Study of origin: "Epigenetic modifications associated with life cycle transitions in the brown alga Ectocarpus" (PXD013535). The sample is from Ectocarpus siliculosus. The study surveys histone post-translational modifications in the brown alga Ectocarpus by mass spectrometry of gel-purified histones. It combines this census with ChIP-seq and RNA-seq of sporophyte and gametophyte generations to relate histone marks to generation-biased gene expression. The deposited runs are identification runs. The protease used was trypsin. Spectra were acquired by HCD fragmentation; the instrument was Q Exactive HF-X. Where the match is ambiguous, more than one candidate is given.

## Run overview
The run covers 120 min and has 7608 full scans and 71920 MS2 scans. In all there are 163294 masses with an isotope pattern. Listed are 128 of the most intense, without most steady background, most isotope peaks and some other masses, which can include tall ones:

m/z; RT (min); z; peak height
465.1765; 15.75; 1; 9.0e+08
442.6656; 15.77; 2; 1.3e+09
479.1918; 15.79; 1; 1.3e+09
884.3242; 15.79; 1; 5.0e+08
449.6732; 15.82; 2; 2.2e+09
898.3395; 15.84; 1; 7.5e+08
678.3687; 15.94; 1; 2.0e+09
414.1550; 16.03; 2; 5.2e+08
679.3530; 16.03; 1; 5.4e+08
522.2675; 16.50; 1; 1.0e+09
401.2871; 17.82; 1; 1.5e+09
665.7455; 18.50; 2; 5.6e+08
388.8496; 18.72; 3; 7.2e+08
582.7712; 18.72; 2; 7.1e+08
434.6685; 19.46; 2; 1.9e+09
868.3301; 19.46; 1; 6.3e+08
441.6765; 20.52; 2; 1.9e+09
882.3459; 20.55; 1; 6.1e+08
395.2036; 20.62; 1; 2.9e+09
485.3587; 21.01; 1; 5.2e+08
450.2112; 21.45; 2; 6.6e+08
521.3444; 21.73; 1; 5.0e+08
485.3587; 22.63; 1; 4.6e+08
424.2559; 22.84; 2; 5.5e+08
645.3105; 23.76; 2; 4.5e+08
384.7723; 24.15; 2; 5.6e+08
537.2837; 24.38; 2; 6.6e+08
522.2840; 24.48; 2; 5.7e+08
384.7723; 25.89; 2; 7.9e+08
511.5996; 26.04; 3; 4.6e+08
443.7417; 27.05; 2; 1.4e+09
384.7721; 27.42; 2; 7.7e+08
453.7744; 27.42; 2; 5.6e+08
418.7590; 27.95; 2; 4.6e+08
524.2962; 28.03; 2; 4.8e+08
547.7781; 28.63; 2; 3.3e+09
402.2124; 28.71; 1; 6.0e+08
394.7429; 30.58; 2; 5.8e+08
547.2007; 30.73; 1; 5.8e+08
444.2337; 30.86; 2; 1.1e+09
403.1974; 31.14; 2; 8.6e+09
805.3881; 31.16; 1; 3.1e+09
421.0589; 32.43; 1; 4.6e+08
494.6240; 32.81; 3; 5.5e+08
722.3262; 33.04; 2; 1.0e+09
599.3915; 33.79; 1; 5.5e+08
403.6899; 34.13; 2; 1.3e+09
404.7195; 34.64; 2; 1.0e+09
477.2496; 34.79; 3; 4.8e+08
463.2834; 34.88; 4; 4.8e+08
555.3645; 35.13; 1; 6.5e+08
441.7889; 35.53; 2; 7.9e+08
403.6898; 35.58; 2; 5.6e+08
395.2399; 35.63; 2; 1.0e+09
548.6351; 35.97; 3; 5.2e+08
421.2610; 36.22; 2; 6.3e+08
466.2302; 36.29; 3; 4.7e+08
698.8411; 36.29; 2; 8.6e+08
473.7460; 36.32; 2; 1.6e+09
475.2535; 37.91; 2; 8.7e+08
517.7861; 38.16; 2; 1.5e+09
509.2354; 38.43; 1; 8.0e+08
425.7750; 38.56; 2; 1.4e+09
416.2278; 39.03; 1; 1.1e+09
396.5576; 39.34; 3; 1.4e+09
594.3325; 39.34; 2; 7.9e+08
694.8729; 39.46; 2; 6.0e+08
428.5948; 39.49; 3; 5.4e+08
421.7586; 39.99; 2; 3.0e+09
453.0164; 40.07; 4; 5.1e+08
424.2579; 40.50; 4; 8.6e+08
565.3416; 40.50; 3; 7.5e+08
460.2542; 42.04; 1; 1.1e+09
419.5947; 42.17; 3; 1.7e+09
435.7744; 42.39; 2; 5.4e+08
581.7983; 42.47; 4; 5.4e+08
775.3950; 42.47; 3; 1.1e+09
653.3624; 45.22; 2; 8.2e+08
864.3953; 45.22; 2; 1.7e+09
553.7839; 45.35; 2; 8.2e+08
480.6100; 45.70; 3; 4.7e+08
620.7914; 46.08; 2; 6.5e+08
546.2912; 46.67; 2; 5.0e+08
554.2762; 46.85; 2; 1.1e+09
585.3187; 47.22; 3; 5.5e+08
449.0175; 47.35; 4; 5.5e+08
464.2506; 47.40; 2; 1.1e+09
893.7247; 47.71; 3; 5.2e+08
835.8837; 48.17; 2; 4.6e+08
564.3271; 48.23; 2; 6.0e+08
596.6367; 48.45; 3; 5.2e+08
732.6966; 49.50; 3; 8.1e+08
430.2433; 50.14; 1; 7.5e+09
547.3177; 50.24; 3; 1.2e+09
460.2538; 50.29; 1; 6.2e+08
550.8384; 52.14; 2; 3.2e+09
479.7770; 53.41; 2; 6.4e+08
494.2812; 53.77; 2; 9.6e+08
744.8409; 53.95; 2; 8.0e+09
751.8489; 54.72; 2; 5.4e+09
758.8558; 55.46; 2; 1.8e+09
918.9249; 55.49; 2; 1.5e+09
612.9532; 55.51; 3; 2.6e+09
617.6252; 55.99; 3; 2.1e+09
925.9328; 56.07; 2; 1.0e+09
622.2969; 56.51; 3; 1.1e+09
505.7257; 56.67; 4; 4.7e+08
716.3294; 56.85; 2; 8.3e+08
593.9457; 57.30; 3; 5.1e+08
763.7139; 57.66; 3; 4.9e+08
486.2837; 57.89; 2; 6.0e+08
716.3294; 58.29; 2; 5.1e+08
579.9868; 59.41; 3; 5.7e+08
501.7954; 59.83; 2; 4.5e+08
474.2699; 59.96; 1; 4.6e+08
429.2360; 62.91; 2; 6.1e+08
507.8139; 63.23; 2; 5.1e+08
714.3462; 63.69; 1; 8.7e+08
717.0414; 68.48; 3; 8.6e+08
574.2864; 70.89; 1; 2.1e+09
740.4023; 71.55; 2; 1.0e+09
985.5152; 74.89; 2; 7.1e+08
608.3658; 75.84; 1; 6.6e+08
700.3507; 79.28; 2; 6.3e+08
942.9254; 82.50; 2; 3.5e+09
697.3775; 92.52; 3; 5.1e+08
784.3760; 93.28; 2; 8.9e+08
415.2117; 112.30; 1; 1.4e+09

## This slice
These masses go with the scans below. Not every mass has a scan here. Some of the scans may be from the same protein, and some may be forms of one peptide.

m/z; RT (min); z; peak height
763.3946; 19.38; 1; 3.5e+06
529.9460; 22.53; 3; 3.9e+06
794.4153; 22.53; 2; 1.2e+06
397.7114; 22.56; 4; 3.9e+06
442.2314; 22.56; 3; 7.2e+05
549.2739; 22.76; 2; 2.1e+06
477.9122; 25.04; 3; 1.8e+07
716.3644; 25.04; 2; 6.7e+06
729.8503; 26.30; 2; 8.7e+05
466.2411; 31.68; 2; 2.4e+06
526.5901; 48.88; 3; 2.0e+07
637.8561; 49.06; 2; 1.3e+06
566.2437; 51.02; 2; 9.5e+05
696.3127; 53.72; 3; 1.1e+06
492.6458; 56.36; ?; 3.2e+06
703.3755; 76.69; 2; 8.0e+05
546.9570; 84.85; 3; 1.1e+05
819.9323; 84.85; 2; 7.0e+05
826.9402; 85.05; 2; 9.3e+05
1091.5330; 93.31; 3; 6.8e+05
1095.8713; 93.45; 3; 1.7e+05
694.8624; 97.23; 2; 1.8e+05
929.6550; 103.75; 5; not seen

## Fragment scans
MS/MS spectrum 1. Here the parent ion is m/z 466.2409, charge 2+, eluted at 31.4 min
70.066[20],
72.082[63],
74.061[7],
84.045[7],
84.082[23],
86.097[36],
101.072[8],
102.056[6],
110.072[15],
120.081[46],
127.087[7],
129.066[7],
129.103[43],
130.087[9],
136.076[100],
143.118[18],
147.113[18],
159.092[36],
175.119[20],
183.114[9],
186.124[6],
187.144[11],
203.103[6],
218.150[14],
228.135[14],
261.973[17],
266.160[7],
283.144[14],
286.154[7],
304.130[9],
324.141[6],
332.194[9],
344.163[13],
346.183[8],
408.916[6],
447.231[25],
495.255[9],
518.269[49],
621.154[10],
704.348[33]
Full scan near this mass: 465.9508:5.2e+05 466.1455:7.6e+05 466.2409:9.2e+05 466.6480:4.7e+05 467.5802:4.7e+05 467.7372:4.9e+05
Match: GAVWATGNR [0.99]
From: Uncharacterized protein (Esi_0466_0010, D7G262)
Annotation:
- 72.082: imm. V
- 74.061: imm. T
- 101.072: a2
- 129.066: b2
- 159.092: imm. W
- 175.119: y1
- 228.135: b3
- 344.163: y6-NH3++
- 346.183: y3
- 447.231: y4
- 518.269: y5
- 704.348: y6

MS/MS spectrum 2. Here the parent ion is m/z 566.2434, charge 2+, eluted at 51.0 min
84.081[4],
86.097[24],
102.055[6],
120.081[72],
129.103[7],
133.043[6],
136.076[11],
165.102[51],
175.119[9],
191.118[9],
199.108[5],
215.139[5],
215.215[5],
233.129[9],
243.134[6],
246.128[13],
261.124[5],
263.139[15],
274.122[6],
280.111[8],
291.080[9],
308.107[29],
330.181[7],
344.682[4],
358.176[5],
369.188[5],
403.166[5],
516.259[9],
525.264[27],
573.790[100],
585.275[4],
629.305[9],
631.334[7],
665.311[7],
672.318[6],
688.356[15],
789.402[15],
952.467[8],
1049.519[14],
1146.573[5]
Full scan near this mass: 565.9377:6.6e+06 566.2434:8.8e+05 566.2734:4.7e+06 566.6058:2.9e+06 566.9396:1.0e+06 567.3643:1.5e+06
Match: C[+57.0215]HVEEDVPF [0.60]
From: Ferredoxin (petF, D1J717), if the peptide is right
Annotation:
- 102.055: imm. E
- 120.081: imm. F
- 133.043: a1
- 263.139: y2

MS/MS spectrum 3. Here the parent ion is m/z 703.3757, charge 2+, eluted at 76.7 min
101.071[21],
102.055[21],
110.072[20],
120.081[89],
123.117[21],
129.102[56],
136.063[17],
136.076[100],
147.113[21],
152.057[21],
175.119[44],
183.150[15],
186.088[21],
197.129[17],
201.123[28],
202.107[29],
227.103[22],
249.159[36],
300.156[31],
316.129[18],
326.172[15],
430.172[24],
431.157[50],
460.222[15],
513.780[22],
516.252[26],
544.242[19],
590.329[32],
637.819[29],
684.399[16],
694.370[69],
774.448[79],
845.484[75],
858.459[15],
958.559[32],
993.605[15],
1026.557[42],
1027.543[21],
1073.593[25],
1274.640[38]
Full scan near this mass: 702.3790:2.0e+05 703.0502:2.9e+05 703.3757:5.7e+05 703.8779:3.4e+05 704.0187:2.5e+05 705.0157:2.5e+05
Match: QGFDLAAIQSLSR [0.99]
From: Uncharacterized protein (Esi_0049_0027, D7G2W5)
Annotation:
- 101.071: a1
- 120.081: imm. F
- 175.119: y1
- 186.088: b2
- 201.123: internal SL
- 300.156: internal DLA
- 316.129: b3-NH3
- 430.172: b4-H2O
- 431.157: b4-NH3
- 544.242: b5-NH3
- 590.329: y5
- 694.370: p-H2O++
- 774.448: y7
- 845.484: y8
- 1073.593: y10

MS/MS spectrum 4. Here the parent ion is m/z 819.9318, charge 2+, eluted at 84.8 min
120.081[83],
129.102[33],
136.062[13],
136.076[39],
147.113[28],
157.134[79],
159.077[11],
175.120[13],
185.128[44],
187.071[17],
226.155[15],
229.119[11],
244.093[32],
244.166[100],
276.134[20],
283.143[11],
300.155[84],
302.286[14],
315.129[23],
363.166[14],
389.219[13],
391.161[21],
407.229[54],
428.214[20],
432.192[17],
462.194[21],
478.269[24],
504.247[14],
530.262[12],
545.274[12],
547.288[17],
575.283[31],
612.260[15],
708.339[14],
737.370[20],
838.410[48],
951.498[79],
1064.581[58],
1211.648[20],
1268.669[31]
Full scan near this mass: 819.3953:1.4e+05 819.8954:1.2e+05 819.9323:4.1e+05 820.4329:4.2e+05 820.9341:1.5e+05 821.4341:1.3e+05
Match: ALDAGFILTC[+57.0215]VAYPK [0.99]
From: Ferredoxin (petF, D1J717)
Annotation:
- 120.081: imm. F
- 129.102: y1-H2O
- 136.076: imm. Y
- 147.113: y1
- 157.134: a2
- 159.077: internal DA-CO
- 185.128: b2
- 187.071: internal DA
- 226.155: y2-H2O
- 229.119: internal LD
- 244.093: internal DAG
- 244.166: y2
- 276.134: internal AGF
- 300.155: b3
- 389.219: y3-H2O
- 391.161: internal DAGF
- 407.229: y3
- 428.214: b5
- 432.192: internal TC[+57.0215]VA
- 478.269: y4
- 547.288: a6
- 575.283: b6
- 737.370: y6
- 838.410: y7
- 951.498: y8
- 1064.581: y9
- 1211.648: y10
- 1268.669: y11

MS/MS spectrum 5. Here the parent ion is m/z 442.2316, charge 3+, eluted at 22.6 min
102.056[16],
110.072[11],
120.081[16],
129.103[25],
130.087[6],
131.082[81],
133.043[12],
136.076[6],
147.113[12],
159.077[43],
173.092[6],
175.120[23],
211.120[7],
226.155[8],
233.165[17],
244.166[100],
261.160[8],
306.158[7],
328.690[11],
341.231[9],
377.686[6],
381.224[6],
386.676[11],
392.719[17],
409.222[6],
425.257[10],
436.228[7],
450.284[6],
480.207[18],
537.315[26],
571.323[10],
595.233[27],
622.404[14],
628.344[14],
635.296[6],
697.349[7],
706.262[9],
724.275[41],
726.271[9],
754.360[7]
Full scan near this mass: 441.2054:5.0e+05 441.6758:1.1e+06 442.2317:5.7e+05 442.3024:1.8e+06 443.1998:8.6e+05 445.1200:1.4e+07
Match: ARLTEGC[+57.0215]SFRK [0.99]
From: 40S ribosomal protein S27 (Esi_0027_0086, D7FUE0)
Annotation:
- 102.056: imm. E
- 120.081: imm. F
- 129.103: y1-H2O
- 130.087: y1-NH3
- 133.043: imm. C(cam)
- 147.113: y1
- 211.120: b2-NH3
- 306.158: b6-NH3++
- 341.231: b3
- 377.686: y6++
- 425.257: b4-NH3
- 436.228: p-H2O+++
- 450.284: y3
- 537.315: y4
- 571.323: b5
- 628.344: b6
- 697.349: y5

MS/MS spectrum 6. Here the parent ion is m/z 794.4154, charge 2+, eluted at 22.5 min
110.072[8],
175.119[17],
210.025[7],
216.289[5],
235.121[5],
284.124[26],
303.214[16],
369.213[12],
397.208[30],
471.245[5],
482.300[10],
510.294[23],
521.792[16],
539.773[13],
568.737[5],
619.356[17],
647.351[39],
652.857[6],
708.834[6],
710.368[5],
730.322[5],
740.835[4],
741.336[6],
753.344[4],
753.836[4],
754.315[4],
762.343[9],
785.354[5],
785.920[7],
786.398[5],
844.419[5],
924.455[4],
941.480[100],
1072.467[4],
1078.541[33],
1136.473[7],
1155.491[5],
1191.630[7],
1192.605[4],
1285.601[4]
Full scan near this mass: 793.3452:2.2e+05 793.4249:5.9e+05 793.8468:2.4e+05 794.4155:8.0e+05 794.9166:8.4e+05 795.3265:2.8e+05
Match: PADLLHPTSSHEKR [0.99]
From: 40S ribosomal protein S27 (Esi_0027_0086, D7FUE0)
Annotation:
- 110.072: imm. H
- 175.119: y1
- 235.121: internal HP
- 284.124: b3
- 303.214: y2
- 369.213: a4
- 397.208: b4
- 471.245: y8++
- 482.300: a5
- 510.294: b5
- 539.773: y9++
- 619.356: a6
- 647.351: b6
- 652.857: y11++
- 710.368: y12++
- 844.419: y7
- 924.455: y8-NH3
- 941.480: y8
- 1078.541: y9
- 1191.630: y10

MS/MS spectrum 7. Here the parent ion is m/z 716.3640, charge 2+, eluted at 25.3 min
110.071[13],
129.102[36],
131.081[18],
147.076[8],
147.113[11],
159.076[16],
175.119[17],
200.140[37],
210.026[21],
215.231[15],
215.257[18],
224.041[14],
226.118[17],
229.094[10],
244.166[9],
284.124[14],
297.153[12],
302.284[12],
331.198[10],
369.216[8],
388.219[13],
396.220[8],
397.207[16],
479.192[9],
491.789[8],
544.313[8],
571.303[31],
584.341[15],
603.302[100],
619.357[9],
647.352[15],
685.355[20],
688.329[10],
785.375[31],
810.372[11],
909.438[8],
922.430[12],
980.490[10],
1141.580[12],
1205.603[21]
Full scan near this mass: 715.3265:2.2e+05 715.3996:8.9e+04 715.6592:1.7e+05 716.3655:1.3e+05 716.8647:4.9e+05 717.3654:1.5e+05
Relative to scan 6, this peptide measures about 156.10 Da lighter. Recurring here: that scan's b3, b4 and b6. Moved by the same mass: that scan's y2 to 147.113 (y1 here), y7 to 688.329 (y6 here), y8 to 785.375 (y7 here), y9 to 922.430 (y8 here).
Match: PADLLHPTSSHEK [0.99]
From: 40S ribosomal protein S27 (Esi_0027_0086, D7FUE0)
Annotation:
- 110.071: imm. H
- 129.102: y1-H2O
- 147.113: y1
- 284.124: b3
- 397.207: b4
- 619.357: a6
- 647.352: b6
- 688.329: y6
- 785.375: y7
- 922.430: y8

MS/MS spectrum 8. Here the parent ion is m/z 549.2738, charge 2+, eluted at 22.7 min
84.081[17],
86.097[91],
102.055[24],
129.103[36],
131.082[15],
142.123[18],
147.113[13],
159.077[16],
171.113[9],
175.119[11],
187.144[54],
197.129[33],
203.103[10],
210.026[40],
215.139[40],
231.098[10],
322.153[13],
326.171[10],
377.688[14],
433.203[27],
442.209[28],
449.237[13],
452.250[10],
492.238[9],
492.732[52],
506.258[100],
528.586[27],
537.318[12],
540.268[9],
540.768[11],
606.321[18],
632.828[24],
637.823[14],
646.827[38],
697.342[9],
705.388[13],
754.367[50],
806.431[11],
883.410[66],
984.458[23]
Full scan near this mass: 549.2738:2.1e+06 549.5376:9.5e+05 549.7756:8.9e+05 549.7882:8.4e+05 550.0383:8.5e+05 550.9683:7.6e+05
Relative to scan 5, the neutral mass is about 227.14 Da lighter. Recurring here: scan 5's y1, y4, y5 and y6++.
Match: LTEGC[+57.0215]SFRK [0.99]
From: 40S ribosomal protein S27 (Esi_0027_0086, D7FUE0)
Annotation:
- 84.081: imm. K-NH3
- 86.097: imm. L/I
- 102.055: imm. E
- 129.103: y1-H2O
- 147.113: y1
- 187.144: a2
- 197.129: b2-H2O
- 203.103: internal TE-CO
- 215.139: b2
- 231.098: internal TE
- 326.171: b3-H2O
- 377.688: y6++
- 433.203: y7-H2O++
- 442.209: y7++
- 492.732: y8++
- 537.318: y4
- 540.268: p-H2O++
- 540.768: p-H2O++ M+1
- 697.342: y5
- 754.367: y6
- 883.410: y7
- 984.458: y8

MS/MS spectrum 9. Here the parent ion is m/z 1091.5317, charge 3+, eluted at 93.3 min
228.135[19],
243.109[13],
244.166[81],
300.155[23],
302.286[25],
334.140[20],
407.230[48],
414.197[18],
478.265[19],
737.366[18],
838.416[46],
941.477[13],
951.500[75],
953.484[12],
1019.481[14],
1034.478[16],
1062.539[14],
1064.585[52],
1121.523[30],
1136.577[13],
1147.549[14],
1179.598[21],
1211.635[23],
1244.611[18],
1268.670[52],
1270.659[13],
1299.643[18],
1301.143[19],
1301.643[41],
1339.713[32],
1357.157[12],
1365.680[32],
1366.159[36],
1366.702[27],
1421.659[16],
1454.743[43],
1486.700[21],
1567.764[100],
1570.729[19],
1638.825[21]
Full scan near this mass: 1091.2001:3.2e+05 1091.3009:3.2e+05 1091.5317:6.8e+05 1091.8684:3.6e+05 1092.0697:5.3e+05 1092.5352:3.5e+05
Match: GEINQEDQSFLEDKALDAGFILTC[+57.0215]VAYPK with an M+1 precursor [0.90]; alternatively GEINQEDQ[+0.9840]SFLEDKALDAGFILTC[+57.0215]VAYPK [0.10]
The 1 Da shift has two readings: isotope or deamidation.
From: Ferredoxin (petF, D1J717)
Annotation (top candidate):
- 228.135: internal IN
- 243.109: internal NQ
- 244.166: y2
- 300.155: b3
- 407.230: y3
- 414.197: b4
- 478.265: y4
- 737.366: y6
- 838.416: y7
- 941.477: y17++
- 951.500: y8
- 1062.539: y19++
- 1064.585: y9
- 1179.598: y21++
- 1211.635: y10
- 1268.670: y11
- 1301.143: y23++
- 1301.643: y23++ M+1
- 1339.713: y12
- 1357.157: y24-NH3++
- 1365.680: y24++
- 1454.743: y13
- 1486.700: y26++
- 1638.825: y15

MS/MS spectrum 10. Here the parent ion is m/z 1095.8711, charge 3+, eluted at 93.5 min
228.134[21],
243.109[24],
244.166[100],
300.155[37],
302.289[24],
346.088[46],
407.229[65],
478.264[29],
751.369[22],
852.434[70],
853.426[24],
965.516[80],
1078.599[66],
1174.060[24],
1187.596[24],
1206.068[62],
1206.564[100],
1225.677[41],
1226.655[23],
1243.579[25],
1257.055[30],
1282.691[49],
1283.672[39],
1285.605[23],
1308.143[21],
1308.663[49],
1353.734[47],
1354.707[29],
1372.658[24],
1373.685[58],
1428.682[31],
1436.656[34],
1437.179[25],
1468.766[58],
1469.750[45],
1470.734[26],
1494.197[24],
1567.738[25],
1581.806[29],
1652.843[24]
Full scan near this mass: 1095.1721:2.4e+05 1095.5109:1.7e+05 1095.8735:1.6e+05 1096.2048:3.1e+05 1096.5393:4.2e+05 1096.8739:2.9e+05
Match: GEINQEDQSFLEDKALDAGFILTC[+57.0215]VAYPK[+14.0157] [0.90]
From: Ferredoxin (petF, D1J717)
Annotation:
- 300.155: b3
- 751.369: y6
- 852.434: y7
- 965.516: y8
- 1078.599: y9
- 1225.677: y10
- 1243.579: b11-H2O
- 1282.691: y11
- 1308.143: y23++
- 1353.734: y12
- 1372.658: y24++
- 1468.766: y13
- 1581.806: y14
- 1652.843: y15

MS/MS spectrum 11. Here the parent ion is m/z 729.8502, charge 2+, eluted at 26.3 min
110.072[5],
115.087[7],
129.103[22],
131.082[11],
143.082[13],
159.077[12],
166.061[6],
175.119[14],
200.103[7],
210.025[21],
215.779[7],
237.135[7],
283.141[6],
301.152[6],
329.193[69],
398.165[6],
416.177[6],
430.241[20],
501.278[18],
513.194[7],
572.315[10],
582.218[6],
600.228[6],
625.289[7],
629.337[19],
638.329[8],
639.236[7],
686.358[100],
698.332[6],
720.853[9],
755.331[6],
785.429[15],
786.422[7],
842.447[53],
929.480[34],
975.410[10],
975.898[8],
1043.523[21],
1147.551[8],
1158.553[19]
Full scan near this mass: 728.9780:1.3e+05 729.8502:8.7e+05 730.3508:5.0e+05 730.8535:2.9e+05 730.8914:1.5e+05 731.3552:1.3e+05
Match: AAGTDNSGVGGAATPGR [0.99]
From: Uncharacterized protein (Esi_0049_0027, D7G2W5)
Annotation:
- 115.087: a2
- 131.082: internal GT-CO
- 143.082: b2
- 159.077: internal GT
- 175.119: y1
- 200.103: b3
- 283.141: b4-H2O
- 301.152: b4
- 329.193: y3
- 398.165: b5-H2O
- 416.177: b5
- 430.241: y4
- 501.278: y5
- 513.194: b6-NH3
- 572.315: y6
- 600.228: b7-NH3
- 629.337: y7
- 686.358: y8
- 755.331: b9-H2O
- 785.429: y9
- 842.447: y10
- 929.480: y11
- 1043.523: y12
- 1158.553: y13

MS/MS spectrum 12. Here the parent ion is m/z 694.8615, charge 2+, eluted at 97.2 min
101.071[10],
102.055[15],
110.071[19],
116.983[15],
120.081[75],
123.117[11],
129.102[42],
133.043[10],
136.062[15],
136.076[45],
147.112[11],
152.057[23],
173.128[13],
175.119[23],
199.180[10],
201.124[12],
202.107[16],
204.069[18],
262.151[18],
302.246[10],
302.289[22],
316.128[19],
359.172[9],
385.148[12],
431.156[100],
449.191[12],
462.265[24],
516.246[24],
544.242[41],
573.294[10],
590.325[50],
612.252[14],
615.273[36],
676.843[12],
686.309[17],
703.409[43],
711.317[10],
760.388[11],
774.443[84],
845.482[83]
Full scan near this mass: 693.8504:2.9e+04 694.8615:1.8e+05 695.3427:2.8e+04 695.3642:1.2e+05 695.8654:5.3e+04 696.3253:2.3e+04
Compared with scan 3, this peptide measures about 17.03 Da lighter. The peaks in common include scan 3's y1, y5, y7 and y8.
Match: [-17.0265]-QGFDLAAIQSLSR [0.99]
From: Uncharacterized protein (Esi_0049_0027, D7G2W5)
Annotation:
- 101.071: imm. Q
- 120.081: imm. F
- 173.128: internal SL-CO
- 175.119: y1
- 201.124: internal SL
- 262.151: y2
- 316.128: b3
- 431.156: b4
- 462.265: y4
- 516.246: a5
- 544.242: b5
- 573.294: y5-NH3
- 590.325: y5
- 615.273: b6
- 686.309: b7
- 703.409: y6
- 774.443: y7
- 845.482: y8

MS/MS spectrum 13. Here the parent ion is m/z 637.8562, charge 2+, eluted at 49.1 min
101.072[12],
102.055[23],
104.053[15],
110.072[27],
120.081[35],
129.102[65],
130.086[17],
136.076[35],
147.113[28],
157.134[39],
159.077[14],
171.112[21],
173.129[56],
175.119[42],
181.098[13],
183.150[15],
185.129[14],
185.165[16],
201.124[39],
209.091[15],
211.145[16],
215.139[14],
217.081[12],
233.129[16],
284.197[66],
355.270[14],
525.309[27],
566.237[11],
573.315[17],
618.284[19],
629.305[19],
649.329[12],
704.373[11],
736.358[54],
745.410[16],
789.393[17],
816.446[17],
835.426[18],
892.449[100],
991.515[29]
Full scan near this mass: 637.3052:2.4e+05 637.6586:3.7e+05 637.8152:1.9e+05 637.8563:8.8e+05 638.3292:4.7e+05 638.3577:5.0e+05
Match: LGLVGVSTNATSR [0.99]
From: Cell division topological specificity factor MinE (Esi_0091_0059, D7G8Q5)
Annotation:
- 171.112: b2
- 175.119: y1
- 284.197: b3
- 649.329: y6
- 736.358: y7
- 835.426: y8
- 892.449: y9
- 991.515: y10

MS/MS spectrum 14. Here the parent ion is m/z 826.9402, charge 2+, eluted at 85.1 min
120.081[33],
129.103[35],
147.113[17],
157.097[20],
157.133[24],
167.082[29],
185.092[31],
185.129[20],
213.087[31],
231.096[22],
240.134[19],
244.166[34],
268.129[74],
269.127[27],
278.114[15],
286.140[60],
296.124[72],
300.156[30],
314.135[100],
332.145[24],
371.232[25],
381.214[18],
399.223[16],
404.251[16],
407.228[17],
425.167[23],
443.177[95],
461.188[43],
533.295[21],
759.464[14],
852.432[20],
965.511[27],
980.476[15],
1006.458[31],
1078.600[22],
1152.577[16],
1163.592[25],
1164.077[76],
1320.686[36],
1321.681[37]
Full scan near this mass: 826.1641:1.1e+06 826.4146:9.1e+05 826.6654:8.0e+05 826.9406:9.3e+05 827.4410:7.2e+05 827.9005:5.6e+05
Against scan 4, the neutral mass is about 14.02 Da heavier. Shared peaks include that scan's b2, b3, y1, y2 and y3. Shifted by that mass: scan 4's y7 to 852.432, y8 to 965.511, y9 to 1078.600.
Match: ALDAGFILTC[+71.0371]VAYPK [0.70]
From: Ferredoxin (petF, D1J717), if the peptide is right
Annotation:
- 120.081: imm. F
- 129.103: y1-H2O
- 147.113: y1
- 157.133: a2
- 185.129: b2
- 244.166: y2
- 300.156: b3
- 407.228: y3
- 852.432: y7
- 965.511: y8
- 1078.600: y9

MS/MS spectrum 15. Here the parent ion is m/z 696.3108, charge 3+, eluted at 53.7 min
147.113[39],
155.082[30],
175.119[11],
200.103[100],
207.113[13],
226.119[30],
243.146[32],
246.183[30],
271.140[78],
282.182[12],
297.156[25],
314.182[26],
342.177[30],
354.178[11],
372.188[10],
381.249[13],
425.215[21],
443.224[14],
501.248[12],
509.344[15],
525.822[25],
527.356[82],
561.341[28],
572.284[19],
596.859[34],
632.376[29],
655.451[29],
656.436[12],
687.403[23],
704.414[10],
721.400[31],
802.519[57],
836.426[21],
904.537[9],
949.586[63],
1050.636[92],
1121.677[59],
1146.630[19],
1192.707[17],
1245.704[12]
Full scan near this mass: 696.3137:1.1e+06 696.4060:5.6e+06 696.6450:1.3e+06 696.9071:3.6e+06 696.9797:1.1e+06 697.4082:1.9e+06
Match: SFDGHSGGGFSNTDGGTAIFR [0.60]
From: Uncharacterized protein (Esi_0466_0010, D7G262), if the peptide is right
Annotation:
- 175.119: y1
- 207.113: a2
- 721.400: y7
- 836.426: y8
Likely co-fragmented peptide: GAAAATFFKPALVK, charge 2, m/z 696.41; its peaks: y1 147.113, b3 200.103, y2 246.183, b4 271.140, b5 342.177, b6 443.224, y5 527.356, y6 655.451, y7 802.519, y8 949.586, y9 1050.636, y10 1121.677, b12 1146.630, y11 1192.707, b13 1245.704

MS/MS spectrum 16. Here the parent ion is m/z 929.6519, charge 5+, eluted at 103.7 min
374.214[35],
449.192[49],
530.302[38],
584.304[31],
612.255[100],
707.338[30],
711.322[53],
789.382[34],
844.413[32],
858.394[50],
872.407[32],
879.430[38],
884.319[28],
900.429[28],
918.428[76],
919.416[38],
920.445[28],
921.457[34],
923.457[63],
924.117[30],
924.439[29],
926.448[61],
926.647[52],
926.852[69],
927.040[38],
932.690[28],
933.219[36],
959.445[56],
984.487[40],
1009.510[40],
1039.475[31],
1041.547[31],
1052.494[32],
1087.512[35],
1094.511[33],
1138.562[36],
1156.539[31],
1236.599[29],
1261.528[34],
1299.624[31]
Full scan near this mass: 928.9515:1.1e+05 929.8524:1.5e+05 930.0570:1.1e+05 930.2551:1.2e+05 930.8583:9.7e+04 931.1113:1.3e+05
Match: no peptide assigned

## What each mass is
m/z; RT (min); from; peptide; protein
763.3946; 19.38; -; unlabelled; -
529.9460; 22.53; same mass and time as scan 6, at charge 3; PADLLHPTSSHEKR; 40S ribosomal protein S27 (D7FUE0)
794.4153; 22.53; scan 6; PADLLHPTSSHEKR; 40S ribosomal protein S27 (D7FUE0)
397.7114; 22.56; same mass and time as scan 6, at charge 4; PADLLHPTSSHEKR; 40S ribosomal protein S27 (D7FUE0)
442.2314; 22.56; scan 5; ARLTEGC[+57.0215]SFRK; 40S ribosomal protein S27 (D7FUE0)
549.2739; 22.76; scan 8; LTEGC[+57.0215]SFRK; 40S ribosomal protein S27 (D7FUE0)
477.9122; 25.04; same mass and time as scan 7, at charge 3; PADLLHPTSSHEK; 40S ribosomal protein S27 (D7FUE0)
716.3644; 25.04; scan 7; PADLLHPTSSHEK; 40S ribosomal protein S27 (D7FUE0)
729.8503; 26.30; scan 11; AAGTDNSGVGGAATPGR; Uncharacterized protein (D7G2W5)
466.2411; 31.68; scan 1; GAVWATGNR; Uncharacterized protein (D7G262)
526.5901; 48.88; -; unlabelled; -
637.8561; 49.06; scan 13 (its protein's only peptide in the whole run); LGLVGVSTNATSR; Cell division topological specificity factor MinE (D7G8Q5) (rests on one peptide)
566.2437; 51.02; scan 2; C[+57.0215]HVEEDVPF (uncertain); petF, if the peptide is right
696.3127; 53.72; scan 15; SFDGHSGGGFSNTDGGTAIFR (uncertain); Uncharacterized protein (D7G262), if the peptide is right
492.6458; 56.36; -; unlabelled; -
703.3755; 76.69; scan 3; QGFDLAAIQSLSR; Uncharacterized protein (D7G2W5)
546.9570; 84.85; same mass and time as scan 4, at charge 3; ALDAGFILTC[+57.0215]VAYPK; petF
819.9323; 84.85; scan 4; ALDAGFILTC[+57.0215]VAYPK; petF
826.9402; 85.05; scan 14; ALDAGFILTC[+71.0371]VAYPK (uncertain); petF, if the peptide is right
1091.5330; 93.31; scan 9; GEINQEDQSFLEDKALDAGFILTC[+57.0215]VAYPK with an M+1 precursor; petF
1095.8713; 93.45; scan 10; GEINQEDQSFLEDKALDAGFILTC[+57.0215]VAYPK[+14.0157]; petF
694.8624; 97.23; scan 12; [-17.0265]-QGFDLAAIQSLSR; Uncharacterized protein (D7G2W5)
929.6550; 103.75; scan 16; unlabelled; -

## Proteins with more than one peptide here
- Scans 3, 11 and 12: 2 peptides of Uncharacterized protein (Esi_0049_0027, D7G2W5). These scans cover residues 227-256 of its 573 residues.
- Scans 4, 9 and 10: 2 peptides of Ferredoxin (petF, D1J717). These scans cover residues 58-86 of its 101 residues. Scans 2 and 14 may belong here too.
- Scans 5, 6, 7 and 8: 4 peptides of 40S ribosomal protein S27 (Esi_0027_0086, D7FUE0). These scans cover residues 2-15 and 69-79 of its 82 residues.